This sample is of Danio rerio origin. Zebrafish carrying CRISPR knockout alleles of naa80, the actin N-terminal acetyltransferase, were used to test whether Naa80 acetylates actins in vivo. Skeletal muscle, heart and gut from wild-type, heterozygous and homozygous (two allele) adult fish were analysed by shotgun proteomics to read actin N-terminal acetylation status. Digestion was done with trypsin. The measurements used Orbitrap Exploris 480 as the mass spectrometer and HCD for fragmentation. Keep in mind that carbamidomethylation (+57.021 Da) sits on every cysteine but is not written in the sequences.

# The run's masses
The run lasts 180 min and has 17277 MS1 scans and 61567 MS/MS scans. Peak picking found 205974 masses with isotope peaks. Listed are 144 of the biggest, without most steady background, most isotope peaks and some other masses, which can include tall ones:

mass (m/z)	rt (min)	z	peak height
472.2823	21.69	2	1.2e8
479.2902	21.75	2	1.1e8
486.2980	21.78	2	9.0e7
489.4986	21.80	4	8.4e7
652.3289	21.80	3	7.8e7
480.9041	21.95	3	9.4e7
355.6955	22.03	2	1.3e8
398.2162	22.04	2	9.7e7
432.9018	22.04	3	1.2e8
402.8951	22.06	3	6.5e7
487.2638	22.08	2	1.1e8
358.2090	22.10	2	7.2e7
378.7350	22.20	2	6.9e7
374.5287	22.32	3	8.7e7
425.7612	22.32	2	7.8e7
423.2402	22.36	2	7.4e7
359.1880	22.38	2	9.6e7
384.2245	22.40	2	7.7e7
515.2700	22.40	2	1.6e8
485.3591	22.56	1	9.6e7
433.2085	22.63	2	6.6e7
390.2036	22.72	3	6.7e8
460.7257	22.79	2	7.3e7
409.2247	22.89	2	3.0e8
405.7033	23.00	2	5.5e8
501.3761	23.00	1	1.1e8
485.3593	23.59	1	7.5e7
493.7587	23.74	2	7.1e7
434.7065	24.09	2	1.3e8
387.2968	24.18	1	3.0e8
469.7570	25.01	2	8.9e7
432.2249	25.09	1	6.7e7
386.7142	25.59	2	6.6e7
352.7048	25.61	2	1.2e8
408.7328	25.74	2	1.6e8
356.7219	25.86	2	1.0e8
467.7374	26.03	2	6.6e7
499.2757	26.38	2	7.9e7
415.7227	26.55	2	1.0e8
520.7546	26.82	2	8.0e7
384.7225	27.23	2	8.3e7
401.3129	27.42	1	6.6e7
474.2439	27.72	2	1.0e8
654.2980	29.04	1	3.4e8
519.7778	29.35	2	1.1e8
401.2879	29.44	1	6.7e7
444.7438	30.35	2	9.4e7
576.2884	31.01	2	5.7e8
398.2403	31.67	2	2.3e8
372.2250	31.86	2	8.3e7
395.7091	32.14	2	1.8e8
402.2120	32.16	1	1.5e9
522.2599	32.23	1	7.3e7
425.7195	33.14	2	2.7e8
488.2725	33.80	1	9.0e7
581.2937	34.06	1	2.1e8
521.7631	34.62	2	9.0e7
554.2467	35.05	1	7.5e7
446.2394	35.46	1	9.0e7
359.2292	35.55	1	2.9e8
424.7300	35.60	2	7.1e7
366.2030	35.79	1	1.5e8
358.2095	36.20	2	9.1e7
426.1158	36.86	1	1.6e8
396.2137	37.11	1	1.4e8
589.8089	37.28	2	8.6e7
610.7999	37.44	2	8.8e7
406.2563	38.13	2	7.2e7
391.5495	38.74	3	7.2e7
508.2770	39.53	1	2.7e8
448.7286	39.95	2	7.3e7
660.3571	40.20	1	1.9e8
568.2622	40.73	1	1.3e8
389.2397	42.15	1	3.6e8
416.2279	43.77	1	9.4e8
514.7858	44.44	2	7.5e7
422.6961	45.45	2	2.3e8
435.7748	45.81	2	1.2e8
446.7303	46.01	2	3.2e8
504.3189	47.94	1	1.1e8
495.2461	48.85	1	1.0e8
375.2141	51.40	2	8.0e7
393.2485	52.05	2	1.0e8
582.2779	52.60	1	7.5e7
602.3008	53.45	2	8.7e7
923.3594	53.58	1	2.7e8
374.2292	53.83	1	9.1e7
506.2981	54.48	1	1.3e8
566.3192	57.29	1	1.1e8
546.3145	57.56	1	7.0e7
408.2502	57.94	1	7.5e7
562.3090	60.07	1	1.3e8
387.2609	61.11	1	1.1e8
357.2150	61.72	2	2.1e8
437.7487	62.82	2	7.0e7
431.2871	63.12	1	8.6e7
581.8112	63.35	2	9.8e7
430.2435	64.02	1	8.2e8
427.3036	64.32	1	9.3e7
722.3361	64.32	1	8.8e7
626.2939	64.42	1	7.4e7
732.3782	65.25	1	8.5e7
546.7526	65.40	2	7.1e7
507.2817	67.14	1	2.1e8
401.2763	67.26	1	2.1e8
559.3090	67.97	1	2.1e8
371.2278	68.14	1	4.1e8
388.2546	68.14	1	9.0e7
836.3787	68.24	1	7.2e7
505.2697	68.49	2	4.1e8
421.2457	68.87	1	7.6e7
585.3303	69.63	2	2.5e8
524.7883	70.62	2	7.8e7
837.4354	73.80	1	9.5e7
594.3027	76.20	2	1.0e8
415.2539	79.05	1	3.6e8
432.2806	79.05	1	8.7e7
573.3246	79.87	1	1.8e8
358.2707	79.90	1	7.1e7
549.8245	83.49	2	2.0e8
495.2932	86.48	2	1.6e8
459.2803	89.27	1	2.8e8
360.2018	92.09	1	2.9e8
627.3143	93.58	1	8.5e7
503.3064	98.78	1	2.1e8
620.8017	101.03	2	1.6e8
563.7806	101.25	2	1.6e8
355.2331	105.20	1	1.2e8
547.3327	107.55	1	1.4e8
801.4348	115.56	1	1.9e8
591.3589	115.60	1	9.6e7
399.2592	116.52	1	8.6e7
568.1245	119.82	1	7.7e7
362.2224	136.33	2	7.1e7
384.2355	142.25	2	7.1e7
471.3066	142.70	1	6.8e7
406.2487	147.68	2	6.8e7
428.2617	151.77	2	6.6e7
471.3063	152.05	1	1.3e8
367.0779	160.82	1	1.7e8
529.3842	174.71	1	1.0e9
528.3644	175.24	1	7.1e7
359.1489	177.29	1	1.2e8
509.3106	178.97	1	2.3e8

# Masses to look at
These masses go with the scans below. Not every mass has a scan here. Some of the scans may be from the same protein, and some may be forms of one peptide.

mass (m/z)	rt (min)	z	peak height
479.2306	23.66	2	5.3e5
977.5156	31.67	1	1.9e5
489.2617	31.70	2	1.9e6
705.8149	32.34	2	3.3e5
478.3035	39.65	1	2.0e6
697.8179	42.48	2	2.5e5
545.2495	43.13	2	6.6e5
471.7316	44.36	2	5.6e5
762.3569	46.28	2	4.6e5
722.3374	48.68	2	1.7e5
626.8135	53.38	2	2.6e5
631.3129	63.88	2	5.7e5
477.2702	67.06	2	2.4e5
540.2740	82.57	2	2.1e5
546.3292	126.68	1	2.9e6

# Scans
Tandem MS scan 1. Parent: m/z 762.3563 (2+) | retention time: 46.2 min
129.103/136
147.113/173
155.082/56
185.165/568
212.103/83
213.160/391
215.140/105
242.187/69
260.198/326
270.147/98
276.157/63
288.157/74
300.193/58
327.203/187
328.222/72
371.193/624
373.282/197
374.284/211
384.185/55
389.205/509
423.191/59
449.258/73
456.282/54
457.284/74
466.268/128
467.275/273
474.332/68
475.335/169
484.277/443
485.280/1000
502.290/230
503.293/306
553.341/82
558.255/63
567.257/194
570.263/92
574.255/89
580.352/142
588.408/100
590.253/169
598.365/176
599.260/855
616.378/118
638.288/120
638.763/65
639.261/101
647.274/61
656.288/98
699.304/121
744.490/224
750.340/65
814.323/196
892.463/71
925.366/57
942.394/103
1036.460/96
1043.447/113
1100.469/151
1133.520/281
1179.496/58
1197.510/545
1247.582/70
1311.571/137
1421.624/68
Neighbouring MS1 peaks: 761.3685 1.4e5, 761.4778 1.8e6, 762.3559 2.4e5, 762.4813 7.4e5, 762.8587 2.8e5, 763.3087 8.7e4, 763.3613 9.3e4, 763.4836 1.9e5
Peptide: LVNPGTQDEFM[Oxidation]EK
Est. probability: 99%
From: Sulfotransferase (sult2st2, A0EXC5)
Peaks accounted for:
129.103/136 y1-H2O+
147.113/173 y1+
155.082/56 unassigned
185.165/568 a2+
212.103/83 unassigned
213.160/391 b2+
215.140/105 unassigned
242.187/69 unassigned
260.198/326 unassigned
270.147/98 unassigned
276.157/63 y2+
288.157/74 unassigned
300.193/58 unassigned
327.203/187 b3+
328.222/72 unassigned
371.193/624 unassigned
373.282/197 unassigned
374.284/211 unassigned
384.185/55 unassigned
389.205/509 unassigned
423.191/59 y3+
449.258/73 unassigned
456.282/54 unassigned
457.284/74 unassigned
466.268/128 unassigned
467.275/273 unassigned
474.332/68 unassigned
475.335/169 unassigned
484.277/443 unassigned
485.280/1000 unassigned
502.290/230 unassigned
503.293/306 unassigned
553.341/82 unassigned
558.255/63 unassigned
567.257/194 y10-CH4SO++
570.263/92 y4+
574.255/89 unassigned
580.352/142 unassigned
588.408/100 unassigned
590.253/169 y10-H2O++
598.365/176 unassigned
599.260/855 y10++
616.378/118 unassigned
638.288/120 unassigned
638.763/65 unassigned
639.261/101 unassigned
647.274/61 y11-H2O++
656.288/98 y11++
699.304/121 y5+
744.490/224 unassigned
750.340/65 unassigned
814.323/196 y6+
892.463/71 unassigned
925.366/57 y7-NH3+
942.394/103 y7+
1036.460/96 y9-CH4SO+
1043.447/113 y8+
1100.469/151 y9+
1133.520/281 y10-CH4SO+
1179.496/58 y10-H2O+
1197.510/545 y10+
1247.582/70 unassigned
1311.571/137 y11+
1421.624/68 unassigned

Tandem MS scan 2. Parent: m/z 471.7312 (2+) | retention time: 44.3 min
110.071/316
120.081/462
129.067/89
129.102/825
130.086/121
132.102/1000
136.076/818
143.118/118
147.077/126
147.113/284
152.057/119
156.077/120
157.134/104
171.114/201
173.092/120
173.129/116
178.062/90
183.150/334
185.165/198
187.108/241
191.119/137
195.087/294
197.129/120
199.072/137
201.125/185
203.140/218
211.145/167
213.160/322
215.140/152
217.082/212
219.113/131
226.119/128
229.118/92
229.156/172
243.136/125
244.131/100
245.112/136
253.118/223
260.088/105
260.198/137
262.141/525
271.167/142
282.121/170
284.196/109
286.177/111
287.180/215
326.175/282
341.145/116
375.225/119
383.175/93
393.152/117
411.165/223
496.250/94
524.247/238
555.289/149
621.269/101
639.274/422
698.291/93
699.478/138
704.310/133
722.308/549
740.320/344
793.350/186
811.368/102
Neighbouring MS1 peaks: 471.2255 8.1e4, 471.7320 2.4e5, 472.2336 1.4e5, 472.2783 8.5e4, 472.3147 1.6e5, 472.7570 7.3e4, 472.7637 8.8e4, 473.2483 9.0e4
Peptide: GHSELDTAL
Est. probability: 99%
From: Aflatoxin B1 aldehyde reductase member 3 (akr7a3, Q6DHD5)
Peaks accounted for:
110.071/316 immonium H
120.081/462 unassigned
129.067/89 unassigned
129.102/825 unassigned
130.086/121 unassigned
132.102/1000 y1+
136.076/818 unassigned
143.118/118 unassigned
147.077/126 unassigned
147.113/284 unassigned
152.057/119 unassigned
156.077/120 unassigned
157.134/104 unassigned
171.114/201 unassigned
173.092/120 unassigned
173.129/116 unassigned
178.062/90 unassigned
183.150/334 unassigned
185.165/198 unassigned
187.108/241 unassigned
191.119/137 unassigned
195.087/294 b2+
197.129/120 unassigned
199.072/137 unassigned
201.125/185 unassigned
203.140/218 y2+
211.145/167 unassigned
213.160/322 unassigned
215.140/152 unassigned
217.082/212 unassigned
219.113/131 unassigned
226.119/128 unassigned
229.118/92 unassigned
229.156/172 unassigned
243.136/125 unassigned
244.131/100 unassigned
245.112/136 unassigned
253.118/223 unassigned
260.088/105 unassigned
260.198/137 unassigned
262.141/525 unassigned
271.167/142 unassigned
282.121/170 b3+
284.196/109 unassigned
286.177/111 y3-H2O+
287.180/215 unassigned
326.175/282 unassigned
341.145/116 unassigned
375.225/119 unassigned
383.175/93 unassigned
393.152/117 b4-H2O+
411.165/223 b4+
496.250/94 a5+
524.247/238 b5+
555.289/149 unassigned
621.269/101 b6-H2O+
639.274/422 b6+
698.291/93 unassigned
699.478/138 unassigned
704.310/133 unassigned
722.308/549 b7-H2O+
740.320/344 b7+
793.350/186 b8-H2O+
811.368/102 b8+

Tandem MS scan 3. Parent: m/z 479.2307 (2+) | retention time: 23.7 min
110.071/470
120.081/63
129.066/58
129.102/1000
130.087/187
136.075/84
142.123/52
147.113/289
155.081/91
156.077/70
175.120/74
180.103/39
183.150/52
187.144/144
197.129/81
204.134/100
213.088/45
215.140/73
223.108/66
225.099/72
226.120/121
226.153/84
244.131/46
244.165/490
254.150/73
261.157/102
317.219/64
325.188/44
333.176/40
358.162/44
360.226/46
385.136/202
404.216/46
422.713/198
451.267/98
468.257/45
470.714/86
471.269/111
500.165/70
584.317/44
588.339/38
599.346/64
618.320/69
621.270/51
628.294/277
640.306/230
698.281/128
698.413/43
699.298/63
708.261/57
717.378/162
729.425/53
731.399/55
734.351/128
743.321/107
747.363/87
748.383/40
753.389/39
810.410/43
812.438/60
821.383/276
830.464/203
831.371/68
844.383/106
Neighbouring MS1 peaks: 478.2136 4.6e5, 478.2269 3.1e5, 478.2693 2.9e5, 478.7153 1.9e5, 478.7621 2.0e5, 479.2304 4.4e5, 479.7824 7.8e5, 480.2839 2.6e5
Peptide: LTDPDGDPK
Est. probability: 98%
From: SEC14-like lipid-binding 8 (sec14l8, A2BIR0)
Peaks accounted for:
110.071/470 unassigned
120.081/63 unassigned
129.066/58 unassigned
129.102/1000 y1-H2O+
130.087/187 y1-NH3+
136.075/84 unassigned
142.123/52 unassigned
147.113/289 y1+
155.081/91 unassigned
156.077/70 unassigned
175.120/74 unassigned
180.103/39 unassigned
183.150/52 unassigned
187.144/144 a2+
197.129/81 b2-H2O+
204.134/100 unassigned
213.088/45 unassigned
215.140/73 b2+
223.108/66 unassigned
225.099/72 unassigned
226.120/121 unassigned
226.153/84 y2-H2O+
244.131/46 unassigned
244.165/490 y2+
254.150/73 unassigned
261.157/102 unassigned
317.219/64 unassigned
325.188/44 unassigned
333.176/40 unassigned
358.162/44 unassigned
360.226/46 unassigned
385.136/202 internal-DPDG
404.216/46 unassigned
422.713/198 unassigned
451.267/98 unassigned
468.257/45 unassigned
470.714/86 precursor-NH3++
471.269/111 unassigned
500.165/70 unassigned
584.317/44 unassigned
588.339/38 unassigned
599.346/64 unassigned
618.320/69 unassigned
621.270/51 unassigned
628.294/277 y6+
640.306/230 unassigned
698.281/128 unassigned
698.413/43 unassigned
699.298/63 unassigned
708.261/57 unassigned
717.378/162 unassigned
729.425/53 unassigned
731.399/55 unassigned
734.351/128 unassigned
743.321/107 y7+
747.363/87 unassigned
748.383/40 unassigned
753.389/39 unassigned
810.410/43 unassigned
812.438/60 unassigned
821.383/276 unassigned
830.464/203 unassigned
831.371/68 unassigned
844.383/106 unassigned
Probable co-eluting peptide: KLEEVVNK, charge 2, m/z 479.78; its peaks: y2+ 261.16, y3+ 360.23, y5+ 588.34, b6+ 698.41, y6+ 717.38, y7+ 830.46

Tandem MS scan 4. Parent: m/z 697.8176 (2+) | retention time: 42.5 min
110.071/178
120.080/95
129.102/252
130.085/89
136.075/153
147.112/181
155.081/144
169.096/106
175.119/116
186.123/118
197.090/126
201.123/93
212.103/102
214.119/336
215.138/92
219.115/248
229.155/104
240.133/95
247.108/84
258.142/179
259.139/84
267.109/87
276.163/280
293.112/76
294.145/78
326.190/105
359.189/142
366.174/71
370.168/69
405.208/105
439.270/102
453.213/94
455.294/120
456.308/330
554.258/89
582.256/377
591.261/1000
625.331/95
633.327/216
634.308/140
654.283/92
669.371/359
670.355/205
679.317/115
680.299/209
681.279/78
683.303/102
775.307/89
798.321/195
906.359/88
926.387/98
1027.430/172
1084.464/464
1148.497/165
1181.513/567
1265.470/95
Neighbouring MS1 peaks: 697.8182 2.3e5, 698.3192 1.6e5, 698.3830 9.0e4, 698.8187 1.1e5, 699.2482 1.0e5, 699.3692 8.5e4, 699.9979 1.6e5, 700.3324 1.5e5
Peptide: VNPGTQDEFMEK
Est. probability: 99%
From: Sulfotransferase (sult2st2, A0EXC5)
Peaks accounted for:
110.071/178 unassigned
120.080/95 immonium F
129.102/252 y1-H2O+
130.085/89 y1-NH3+
136.075/153 unassigned
147.112/181 y1+
155.081/144 internal-PG
169.096/106 unassigned
175.119/116 unassigned
186.123/118 a2+
197.090/126 b2-NH3+
201.123/93 unassigned
212.103/102 internal-NP
214.119/336 b2+
215.138/92 unassigned
219.115/248 unassigned
229.155/104 unassigned
240.133/95 unassigned
247.108/84 unassigned
258.142/179 y2-H2O+
259.139/84 unassigned
267.109/87 unassigned
276.163/280 unassigned
293.112/76 unassigned
294.145/78 b3-NH3+
326.190/105 unassigned
359.189/142 unassigned
366.174/71 unassigned
370.168/69 internal-NPGT
405.208/105 unassigned
439.270/102 unassigned
453.213/94 unassigned
455.294/120 unassigned
456.308/330 unassigned
554.258/89 y4+
582.256/377 y10-H2O++
591.261/1000 y10++
625.331/95 unassigned
633.327/216 unassigned
634.308/140 unassigned
654.283/92 unassigned
669.371/359 unassigned
670.355/205 unassigned
679.317/115 unassigned
680.299/209 unassigned
681.279/78 unassigned
683.303/102 y5+
775.307/89 unassigned
798.321/195 y6+
906.359/88 unassigned
926.387/98 y7+
1027.430/172 y8+
1084.464/464 y9+
1148.497/165 unassigned
1181.513/567 y10+
1265.470/95 unassigned

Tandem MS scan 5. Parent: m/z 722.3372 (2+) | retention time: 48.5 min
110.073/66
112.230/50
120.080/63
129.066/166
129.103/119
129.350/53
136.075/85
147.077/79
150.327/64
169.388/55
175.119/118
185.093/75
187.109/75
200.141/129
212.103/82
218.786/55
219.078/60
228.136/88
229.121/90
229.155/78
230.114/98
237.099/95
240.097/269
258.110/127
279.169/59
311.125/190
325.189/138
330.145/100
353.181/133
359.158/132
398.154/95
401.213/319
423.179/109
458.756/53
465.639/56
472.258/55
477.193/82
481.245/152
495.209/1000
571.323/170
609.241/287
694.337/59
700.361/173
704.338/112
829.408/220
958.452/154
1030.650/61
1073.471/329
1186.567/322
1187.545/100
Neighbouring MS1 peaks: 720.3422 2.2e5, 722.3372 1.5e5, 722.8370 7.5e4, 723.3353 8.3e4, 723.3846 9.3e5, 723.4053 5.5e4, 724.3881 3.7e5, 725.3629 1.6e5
Peptide: EQLDEEEGLPER
Est. probability: 99%
From: Non-POU domain-containing octamer-binding protein isoform X1 (nono, A0AC58JHG1)
Peaks accounted for:
110.073/66 unassigned
112.230/50 unassigned
120.080/63 unassigned
129.066/166 unassigned
129.103/119 unassigned
129.350/53 unassigned
136.075/85 unassigned
147.077/79 unassigned
150.327/64 unassigned
169.388/55 unassigned
175.119/118 y1+
185.093/75 unassigned
187.109/75 unassigned
200.141/129 unassigned
212.103/82 unassigned
218.786/55 unassigned
219.078/60 unassigned
228.136/88 unassigned
229.121/90 unassigned
229.155/78 unassigned
230.114/98 a2+
237.099/95 unassigned
240.097/269 b2-H2O+
258.110/127 b2+
279.169/59 unassigned
311.125/190 unassigned
325.189/138 unassigned
330.145/100 unassigned
353.181/133 b3-H2O+
359.158/132 unassigned
398.154/95 unassigned
401.213/319 y3+
423.179/109 unassigned
458.756/53 unassigned
465.639/56 unassigned
472.258/55 unassigned
477.193/82 unassigned
481.245/152 unassigned
495.209/1000 unassigned
571.323/170 y5+
609.241/287 unassigned
694.337/59 unassigned
700.361/173 y6+
704.338/112 unassigned
829.408/220 y7+
958.452/154 y8+
1030.650/61 unassigned
1073.471/329 y9+
1186.567/322 y10+
1187.545/100 unassigned

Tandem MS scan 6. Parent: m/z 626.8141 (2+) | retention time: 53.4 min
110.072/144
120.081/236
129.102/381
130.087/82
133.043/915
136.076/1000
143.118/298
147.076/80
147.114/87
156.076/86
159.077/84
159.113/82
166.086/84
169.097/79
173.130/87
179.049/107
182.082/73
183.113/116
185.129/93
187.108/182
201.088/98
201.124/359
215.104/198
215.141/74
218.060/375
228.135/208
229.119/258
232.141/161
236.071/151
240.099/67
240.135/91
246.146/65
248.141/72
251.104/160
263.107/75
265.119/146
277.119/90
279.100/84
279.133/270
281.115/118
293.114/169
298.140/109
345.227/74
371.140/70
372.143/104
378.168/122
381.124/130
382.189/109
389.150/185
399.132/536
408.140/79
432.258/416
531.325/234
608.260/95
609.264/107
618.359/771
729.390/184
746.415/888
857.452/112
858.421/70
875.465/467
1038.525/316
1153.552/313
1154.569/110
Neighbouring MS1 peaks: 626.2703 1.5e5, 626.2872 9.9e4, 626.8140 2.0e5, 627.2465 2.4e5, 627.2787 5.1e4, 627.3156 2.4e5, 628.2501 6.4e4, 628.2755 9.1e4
Peptide: VDYEQSVSIGR
Est. probability: 99%
From: SEC14-like lipid-binding 8 (sec14l8, A2BIR0)
Peaks accounted for:
110.072/144 unassigned
120.081/236 unassigned
129.102/381 unassigned
130.087/82 unassigned
133.043/915 unassigned
136.076/1000 immonium Y
143.118/298 unassigned
147.076/80 unassigned
147.114/87 unassigned
156.076/86 unassigned
159.077/84 unassigned
159.113/82 unassigned
166.086/84 unassigned
169.097/79 unassigned
173.130/87 internal-SI-CO
179.049/107 unassigned
182.082/73 unassigned
183.113/116 internal-SI-H2O
185.129/93 unassigned
187.108/182 a2+
201.088/98 unassigned
201.124/359 internal-SI
215.104/198 b2+
215.141/74 unassigned
218.060/375 unassigned
228.135/208 unassigned
229.119/258 unassigned
232.141/161 y2+
236.071/151 unassigned
240.099/67 unassigned
240.135/91 unassigned
246.146/65 unassigned
248.141/72 unassigned
251.104/160 internal-DY-CO
263.107/75 unassigned
265.119/146 internal-YE-CO
277.119/90 unassigned
279.100/84 internal-DY
279.133/270 unassigned
281.115/118 unassigned
293.114/169 internal-YE
298.140/109 unassigned
345.227/74 y3+
371.140/70 unassigned
372.143/104 unassigned
378.168/122 b3+
381.124/130 unassigned
382.189/109 unassigned
389.150/185 unassigned
399.132/536 unassigned
408.140/79 internal-DYE
432.258/416 y4+
531.325/234 y5+
608.260/95 unassigned
609.264/107 unassigned
618.359/771 y6+
729.390/184 y7-NH3+
746.415/888 y7+
857.452/112 y8-H2O+
858.421/70 unassigned
875.465/467 y8+
1038.525/316 y9+
1153.552/313 y10+
1154.569/110 unassigned

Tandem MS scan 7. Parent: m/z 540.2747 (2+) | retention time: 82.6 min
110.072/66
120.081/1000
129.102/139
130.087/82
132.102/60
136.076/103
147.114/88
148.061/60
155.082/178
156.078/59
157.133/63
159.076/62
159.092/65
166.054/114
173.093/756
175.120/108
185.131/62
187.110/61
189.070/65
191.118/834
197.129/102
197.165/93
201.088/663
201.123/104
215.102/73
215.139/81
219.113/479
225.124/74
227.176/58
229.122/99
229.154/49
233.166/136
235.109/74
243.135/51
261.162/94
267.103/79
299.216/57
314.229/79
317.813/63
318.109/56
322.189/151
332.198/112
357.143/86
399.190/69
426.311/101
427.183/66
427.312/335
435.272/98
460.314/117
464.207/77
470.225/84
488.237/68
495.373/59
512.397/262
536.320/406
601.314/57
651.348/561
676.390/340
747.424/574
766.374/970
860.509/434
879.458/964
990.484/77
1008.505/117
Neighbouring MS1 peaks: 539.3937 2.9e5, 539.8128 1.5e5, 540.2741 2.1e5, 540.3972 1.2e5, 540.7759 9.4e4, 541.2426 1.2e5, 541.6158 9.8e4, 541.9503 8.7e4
Peptide: AELDDTIFR
Est. probability: 99%
From: Non-POU domain-containing octamer-binding protein isoform X1 (nono, A0AC58JHG1)
Peaks accounted for:
110.072/66 unassigned
120.081/1000 immonium F
129.102/139 unassigned
130.087/82 unassigned
132.102/60 unassigned
136.076/103 unassigned
147.114/88 unassigned
148.061/60 unassigned
155.082/178 unassigned
156.078/59 unassigned
157.133/63 unassigned
159.076/62 unassigned
159.092/65 unassigned
166.054/114 unassigned
173.093/756 a2+
175.120/108 y1+
185.131/62 unassigned
187.110/61 unassigned
189.070/65 unassigned
191.118/834 unassigned
197.129/102 internal-TI-H2O
197.165/93 unassigned
201.088/663 b2+
201.123/104 unassigned
215.102/73 unassigned
215.139/81 internal-TI
219.113/479 unassigned
225.124/74 internal-EL-H2O
227.176/58 unassigned
229.122/99 unassigned
229.154/49 unassigned
233.166/136 internal-IF-CO
235.109/74 unassigned
243.135/51 internal-EL
261.162/94 internal-IF
267.103/79 unassigned
299.216/57 unassigned
314.229/79 unassigned
317.813/63 unassigned
318.109/56 unassigned
322.189/151 y2+
332.198/112 unassigned
357.143/86 unassigned
399.190/69 unassigned
426.311/101 unassigned
427.183/66 unassigned
427.312/335 unassigned
435.272/98 y3+
460.314/117 unassigned
464.207/77 unassigned
470.225/84 unassigned
488.237/68 unassigned
495.373/59 unassigned
512.397/262 unassigned
536.320/406 y4+
601.314/57 unassigned
651.348/561 y5+
676.390/340 unassigned
747.424/574 unassigned
766.374/970 y6+
860.509/434 unassigned
879.458/964 y7+
990.484/77 y8-H2O+
1008.505/117 y8+

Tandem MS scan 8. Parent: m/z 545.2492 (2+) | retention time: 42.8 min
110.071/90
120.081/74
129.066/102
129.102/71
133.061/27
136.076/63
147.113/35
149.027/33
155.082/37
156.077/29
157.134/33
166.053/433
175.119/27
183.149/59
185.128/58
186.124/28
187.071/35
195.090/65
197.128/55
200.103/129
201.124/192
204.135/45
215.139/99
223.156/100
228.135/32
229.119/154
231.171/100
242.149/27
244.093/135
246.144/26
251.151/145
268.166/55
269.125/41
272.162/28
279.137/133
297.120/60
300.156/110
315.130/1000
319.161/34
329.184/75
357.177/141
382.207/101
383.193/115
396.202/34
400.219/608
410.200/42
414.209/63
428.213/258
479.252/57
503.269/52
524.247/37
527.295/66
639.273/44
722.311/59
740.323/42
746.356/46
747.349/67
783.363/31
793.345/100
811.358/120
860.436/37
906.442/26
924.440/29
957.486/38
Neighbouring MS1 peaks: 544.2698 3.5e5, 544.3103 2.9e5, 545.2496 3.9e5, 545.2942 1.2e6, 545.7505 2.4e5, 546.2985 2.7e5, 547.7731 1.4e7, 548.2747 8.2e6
Against scan 2, this peptide measures about 147.04 Da heavier. Recurring here: scan 2's b2+, b5+, b6+, b7+ and b8+. Shifted by that mass: scan 2's y1+ to 279.14 (y2+ here).
Peptide: GHSELDTALM[Oxidation]
Est. probability: 99%
From: Aflatoxin B1 aldehyde reductase member 3 (akr7a3, Q6DHD5)
Peaks accounted for:
110.071/90 immonium H
120.081/74 unassigned
129.066/102 unassigned
129.102/71 unassigned
133.061/27 unassigned
136.076/63 unassigned
147.113/35 unassigned
149.027/33 unassigned
155.082/37 unassigned
156.077/29 unassigned
157.134/33 unassigned
166.053/433 y1+
175.119/27 unassigned
183.149/59 unassigned
185.128/58 unassigned
186.124/28 unassigned
187.071/35 unassigned
195.090/65 b2+
197.128/55 unassigned
200.103/129 unassigned
201.124/192 unassigned
204.135/45 unassigned
215.139/99 y2-CH4SO+
223.156/100 unassigned
228.135/32 unassigned
229.119/154 unassigned
231.171/100 unassigned
242.149/27 unassigned
244.093/135 unassigned
246.144/26 unassigned
251.151/145 unassigned
268.166/55 unassigned
269.125/41 unassigned
272.162/28 unassigned
279.137/133 y2+
297.120/60 unassigned
300.156/110 unassigned
315.130/1000 unassigned
319.161/34 unassigned
329.184/75 unassigned
357.177/141 unassigned
382.207/101 unassigned
383.193/115 unassigned
396.202/34 unassigned
400.219/608 unassigned
410.200/42 unassigned
414.209/63 unassigned
428.213/258 unassigned
479.252/57 unassigned
503.269/52 unassigned
524.247/37 b5+
527.295/66 unassigned
639.273/44 b6+
722.311/59 b7-H2O+
740.323/42 b7+
746.356/46 unassigned
747.349/67 unassigned
783.363/31 a8+
793.345/100 b8-H2O+
811.358/120 b8+
860.436/37 unassigned
906.442/26 unassigned
924.440/29 b9+
957.486/38 unassigned

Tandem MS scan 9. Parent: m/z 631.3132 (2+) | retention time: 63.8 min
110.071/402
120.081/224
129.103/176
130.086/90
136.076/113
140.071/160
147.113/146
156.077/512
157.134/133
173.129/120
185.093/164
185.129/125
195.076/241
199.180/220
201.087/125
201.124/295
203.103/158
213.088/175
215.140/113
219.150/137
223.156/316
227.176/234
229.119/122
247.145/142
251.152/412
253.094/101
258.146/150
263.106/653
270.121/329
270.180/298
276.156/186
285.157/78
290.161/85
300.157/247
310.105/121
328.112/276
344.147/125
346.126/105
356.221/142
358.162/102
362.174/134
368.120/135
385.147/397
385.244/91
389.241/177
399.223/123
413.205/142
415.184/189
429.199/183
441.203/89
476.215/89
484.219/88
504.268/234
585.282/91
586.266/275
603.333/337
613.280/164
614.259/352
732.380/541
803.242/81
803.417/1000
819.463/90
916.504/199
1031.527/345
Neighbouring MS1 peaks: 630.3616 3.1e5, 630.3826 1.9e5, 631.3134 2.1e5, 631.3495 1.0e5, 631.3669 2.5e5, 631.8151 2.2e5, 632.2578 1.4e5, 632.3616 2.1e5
Peptide: ETDLAEVDIEK
Est. probability: 99%
From: Exosome complex component RRP43 (exosc8, Q6DRN4)
Peaks accounted for:
110.071/402 unassigned
120.081/224 unassigned
129.103/176 y1-H2O+
130.086/90 y1-NH3+
136.076/113 unassigned
140.071/160 unassigned
147.113/146 y1+
156.077/512 unassigned
157.134/133 unassigned
173.129/120 unassigned
185.093/164 unassigned
185.129/125 unassigned
195.076/241 unassigned
199.180/220 unassigned
201.087/125 unassigned
201.124/295 unassigned
203.103/158 a2+
213.088/175 b2-H2O+
215.140/113 unassigned
219.150/137 unassigned
223.156/316 unassigned
227.176/234 unassigned
229.119/122 unassigned
247.145/142 unassigned
251.152/412 unassigned
253.094/101 unassigned
258.146/150 y2-H2O+
263.106/653 unassigned
270.121/329 unassigned
270.180/298 unassigned
276.156/186 y2+
285.157/78 unassigned
290.161/85 unassigned
300.157/247 internal-DLA
310.105/121 unassigned
328.112/276 b3-H2O+
344.147/125 internal-EVD
346.126/105 b3+
356.221/142 unassigned
358.162/102 internal-DIE
362.174/134 unassigned
368.120/135 unassigned
385.147/397 unassigned
385.244/91 unassigned
389.241/177 y3+
399.223/123 unassigned
413.205/142 unassigned
415.184/189 internal-AEVD
429.199/183 internal-DLAE
441.203/89 b4-H2O+
476.215/89 unassigned
484.219/88 unassigned
504.268/234 y4+
585.282/91 unassigned
586.266/275 unassigned
603.333/337 y5+
613.280/164 unassigned
614.259/352 unassigned
732.380/541 y6+
803.242/81 unassigned
803.417/1000 y7+
819.463/90 unassigned
916.504/199 y8+
1031.527/345 y9+

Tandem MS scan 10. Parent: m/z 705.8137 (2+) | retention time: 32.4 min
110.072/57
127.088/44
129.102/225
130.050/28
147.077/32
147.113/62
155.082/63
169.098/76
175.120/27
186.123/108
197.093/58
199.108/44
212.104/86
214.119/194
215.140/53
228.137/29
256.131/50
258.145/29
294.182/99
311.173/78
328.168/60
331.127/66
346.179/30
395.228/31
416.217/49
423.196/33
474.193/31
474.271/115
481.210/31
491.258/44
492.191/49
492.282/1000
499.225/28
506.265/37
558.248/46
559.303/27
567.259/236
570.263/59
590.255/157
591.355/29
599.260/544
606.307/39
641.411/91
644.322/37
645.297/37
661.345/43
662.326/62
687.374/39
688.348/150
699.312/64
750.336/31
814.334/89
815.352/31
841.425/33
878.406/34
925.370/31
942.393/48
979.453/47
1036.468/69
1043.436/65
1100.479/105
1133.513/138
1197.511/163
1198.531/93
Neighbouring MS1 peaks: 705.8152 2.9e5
Relative to scan 4, this peptide measures about 15.99 Da heavier. Shared peaks include scan 4's b2+ and y1+. Shifted by that mass: that scan's y4+ to 570.26, y5+ to 699.31, y7+ to 942.39, y8+ to 1043.44, y10+ to 1197.51.
Peptide: VNPGTQDEFM[Oxidation]EK
Est. probability: 99%
From: Sulfotransferase (sult2st2, A0EXC5)
Peaks accounted for:
110.072/57 unassigned
127.088/44 unassigned
129.102/225 y1-H2O+
130.050/28 unassigned
147.077/32 unassigned
147.113/62 y1+
155.082/63 unassigned
169.098/76 unassigned
175.120/27 unassigned
186.123/108 a2+
197.093/58 b2-NH3+
199.108/44 unassigned
212.104/86 unassigned
214.119/194 b2+
215.140/53 unassigned
228.137/29 unassigned
256.131/50 internal-PGT
258.145/29 y2-H2O+
294.182/99 unassigned
311.173/78 b3+
328.168/60 unassigned
331.127/66 unassigned
346.179/30 unassigned
395.228/31 unassigned
416.217/49 unassigned
423.196/33 y3+
474.193/31 unassigned
474.271/115 unassigned
481.210/31 unassigned
491.258/44 unassigned
492.191/49 unassigned
492.282/1000 unassigned
499.225/28 unassigned
506.265/37 y4-CH4SO+
558.248/46 unassigned
559.303/27 unassigned
567.259/236 y10-CH4SO++
570.263/59 y4+
590.255/157 y10-H2O++
591.355/29 unassigned
599.260/544 y10++
606.307/39 unassigned
641.411/91 unassigned
644.322/37 unassigned
645.297/37 unassigned
661.345/43 unassigned
662.326/62 unassigned
687.374/39 unassigned
688.348/150 unassigned
699.312/64 y5+
750.336/31 y6-CH4SO+
814.334/89 y6+
815.352/31 unassigned
841.425/33 unassigned
878.406/34 unassigned
925.370/31 y7-NH3+
942.393/48 y7+
979.453/47 unassigned
1036.468/69 y9-CH4SO+
1043.436/65 y8+
1100.479/105 unassigned
1133.513/138 y10-CH4SO+
1197.511/163 y10+
1198.531/93 unassigned

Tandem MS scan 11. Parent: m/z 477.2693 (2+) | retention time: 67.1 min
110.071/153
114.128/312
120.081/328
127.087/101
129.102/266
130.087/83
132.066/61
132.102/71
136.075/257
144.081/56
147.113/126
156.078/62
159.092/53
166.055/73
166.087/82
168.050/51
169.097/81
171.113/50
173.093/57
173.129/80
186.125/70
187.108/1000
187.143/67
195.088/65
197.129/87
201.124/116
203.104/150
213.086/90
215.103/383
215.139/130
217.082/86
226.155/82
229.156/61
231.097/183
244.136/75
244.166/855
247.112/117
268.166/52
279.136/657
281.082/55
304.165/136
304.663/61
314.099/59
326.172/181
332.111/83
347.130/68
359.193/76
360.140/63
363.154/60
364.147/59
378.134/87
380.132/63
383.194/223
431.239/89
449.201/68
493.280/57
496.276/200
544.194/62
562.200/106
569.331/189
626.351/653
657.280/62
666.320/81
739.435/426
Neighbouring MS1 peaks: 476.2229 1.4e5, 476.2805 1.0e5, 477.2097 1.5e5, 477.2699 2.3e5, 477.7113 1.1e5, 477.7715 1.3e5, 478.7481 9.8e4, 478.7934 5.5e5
Peptide: DVIGPLDPK
Est. probability: 99%
From: SEC14-like lipid-binding 8 (sec14l8, A2BIR0)
Peaks accounted for:
110.071/153 unassigned
114.128/312 unassigned
120.081/328 unassigned
127.087/101 unassigned
129.102/266 y1-H2O+
130.087/83 y1-NH3+
132.066/61 unassigned
132.102/71 unassigned
136.075/257 unassigned
144.081/56 unassigned
147.113/126 y1+
156.078/62 unassigned
159.092/53 unassigned
166.055/73 unassigned
166.087/82 unassigned
168.050/51 unassigned
169.097/81 unassigned
171.113/50 unassigned
173.093/57 unassigned
173.129/80 unassigned
186.125/70 unassigned
187.108/1000 a2+
187.143/67 unassigned
195.088/65 unassigned
197.129/87 unassigned
201.124/116 unassigned
203.104/150 unassigned
213.086/90 unassigned
215.103/383 b2+
215.139/130 unassigned
217.082/86 unassigned
226.155/82 y2-H2O+
229.156/61 unassigned
231.097/183 unassigned
244.136/75 unassigned
244.166/855 y2+
247.112/117 unassigned
268.166/52 internal-IGP
279.136/657 unassigned
281.082/55 unassigned
304.165/136 unassigned
304.663/61 unassigned
314.099/59 unassigned
326.172/181 internal-PLD
332.111/83 unassigned
347.130/68 unassigned
359.193/76 y3+
360.140/63 unassigned
363.154/60 unassigned
364.147/59 unassigned
378.134/87 unassigned
380.132/63 unassigned
383.194/223 internal-GPLD
431.239/89 unassigned
449.201/68 unassigned
493.280/57 unassigned
496.276/200 unassigned
544.194/62 unassigned
562.200/106 unassigned
569.331/189 y5+
626.351/653 y6+
657.280/62 unassigned
666.320/81 unassigned
739.435/426 y7+

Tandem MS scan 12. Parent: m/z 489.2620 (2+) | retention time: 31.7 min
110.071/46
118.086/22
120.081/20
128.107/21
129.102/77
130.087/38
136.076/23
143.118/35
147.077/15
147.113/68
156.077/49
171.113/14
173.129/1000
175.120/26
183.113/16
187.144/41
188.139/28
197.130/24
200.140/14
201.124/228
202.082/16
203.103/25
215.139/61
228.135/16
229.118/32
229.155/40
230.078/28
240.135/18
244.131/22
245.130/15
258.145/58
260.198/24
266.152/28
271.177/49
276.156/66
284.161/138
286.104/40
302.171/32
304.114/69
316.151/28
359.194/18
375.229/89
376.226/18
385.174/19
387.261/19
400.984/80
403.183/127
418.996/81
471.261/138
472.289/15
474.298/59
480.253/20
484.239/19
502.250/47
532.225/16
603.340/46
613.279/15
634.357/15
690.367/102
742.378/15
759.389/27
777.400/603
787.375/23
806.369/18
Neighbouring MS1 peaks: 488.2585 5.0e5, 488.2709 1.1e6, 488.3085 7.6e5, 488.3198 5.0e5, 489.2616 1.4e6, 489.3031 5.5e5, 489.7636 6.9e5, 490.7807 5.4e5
Peptide: SLSSEVVEK
Est. probability: 99%
From: Sulfotransferase (sult2st2, A0EXC5)
Peaks accounted for:
110.071/46 unassigned
118.086/22 unassigned
120.081/20 unassigned
128.107/21 unassigned
129.102/77 y1-H2O+
130.087/38 y1-NH3+
136.076/23 unassigned
143.118/35 unassigned
147.077/15 unassigned
147.113/68 y1+
156.077/49 unassigned
171.113/14 unassigned
173.129/1000 a2+
175.120/26 unassigned
183.113/16 b2-H2O+
187.144/41 unassigned
188.139/28 unassigned
197.130/24 unassigned
200.140/14 unassigned
201.124/228 b2+
202.082/16 unassigned
203.103/25 unassigned
215.139/61 unassigned
228.135/16 unassigned
229.118/32 internal-EV
229.155/40 unassigned
230.078/28 unassigned
240.135/18 unassigned
244.131/22 unassigned
245.130/15 unassigned
258.145/58 y2-H2O+
260.198/24 unassigned
266.152/28 unassigned
271.177/49 unassigned
276.156/66 y2+
284.161/138 unassigned
286.104/40 internal-SSE-H2O
302.171/32 y5++
304.114/69 internal-SSE
316.151/28 internal-SEV
359.194/18 unassigned
375.229/89 unassigned
376.226/18 unassigned
385.174/19 unassigned
387.261/19 unassigned
400.984/80 unassigned
403.183/127 internal-SSEV
418.996/81 unassigned
471.261/138 unassigned
472.289/15 unassigned
474.298/59 y4+
480.253/20 precursor-H2O++
484.239/19 unassigned
502.250/47 unassigned
532.225/16 unassigned
603.340/46 y5+
613.279/15 unassigned
634.357/15 unassigned
690.367/102 y6+
742.378/15 unassigned
759.389/27 y7-H2O+
777.400/603 y7+
787.375/23 unassigned
806.369/18 unassigned

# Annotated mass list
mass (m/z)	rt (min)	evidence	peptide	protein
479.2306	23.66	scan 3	LTDPDGDPK	sec14l8
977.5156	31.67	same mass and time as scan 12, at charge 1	SLSSEVVEK	sult2st2
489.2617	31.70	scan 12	SLSSEVVEK	sult2st2
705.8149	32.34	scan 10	VNPGTQDEFM[Oxidation]EK	sult2st2
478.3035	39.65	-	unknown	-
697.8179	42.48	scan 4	VNPGTQDEFMEK	sult2st2
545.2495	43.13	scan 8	GHSELDTALM[Oxidation]	akr7a3
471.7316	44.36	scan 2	GHSELDTAL	akr7a3
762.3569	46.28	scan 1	LVNPGTQDEFM[Oxidation]EK	sult2st2
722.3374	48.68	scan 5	EQLDEEEGLPER	nono
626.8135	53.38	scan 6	VDYEQSVSIGR	sec14l8
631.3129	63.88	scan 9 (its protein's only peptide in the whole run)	ETDLAEVDIEK	exosc8 (rests on one peptide)
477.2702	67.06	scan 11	DVIGPLDPK	sec14l8
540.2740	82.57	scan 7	AELDDTIFR	nono
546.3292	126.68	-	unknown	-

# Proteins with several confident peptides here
- Scans 1, 4, 10 and 12: 3 peptides of Sulfotransferase (sult2st2, A0EXC5). These scans cover residues 142-154 and 207-215 of its 287 residues.
- Scans 2 and 8: 2 peptides of Aflatoxin B1 aldehyde reductase member 3 (akr7a3, Q6DHD5). These scans cover residues 36-45 of its 323 residues.
- Scans 3, 6 and 11: 3 peptides of SEC14-like lipid-binding 8 (sec14l8, A2BIR0). These scans cover residues 102-110, 246-254 and 277-287 of its 395 residues.
- Scans 5 and 7: 2 peptides of Non-POU domain-containing octamer-binding protein isoform X1 (nono, A0AC58JHG1). These scans cover residues 125-133 and 226-237 of its 441 residues.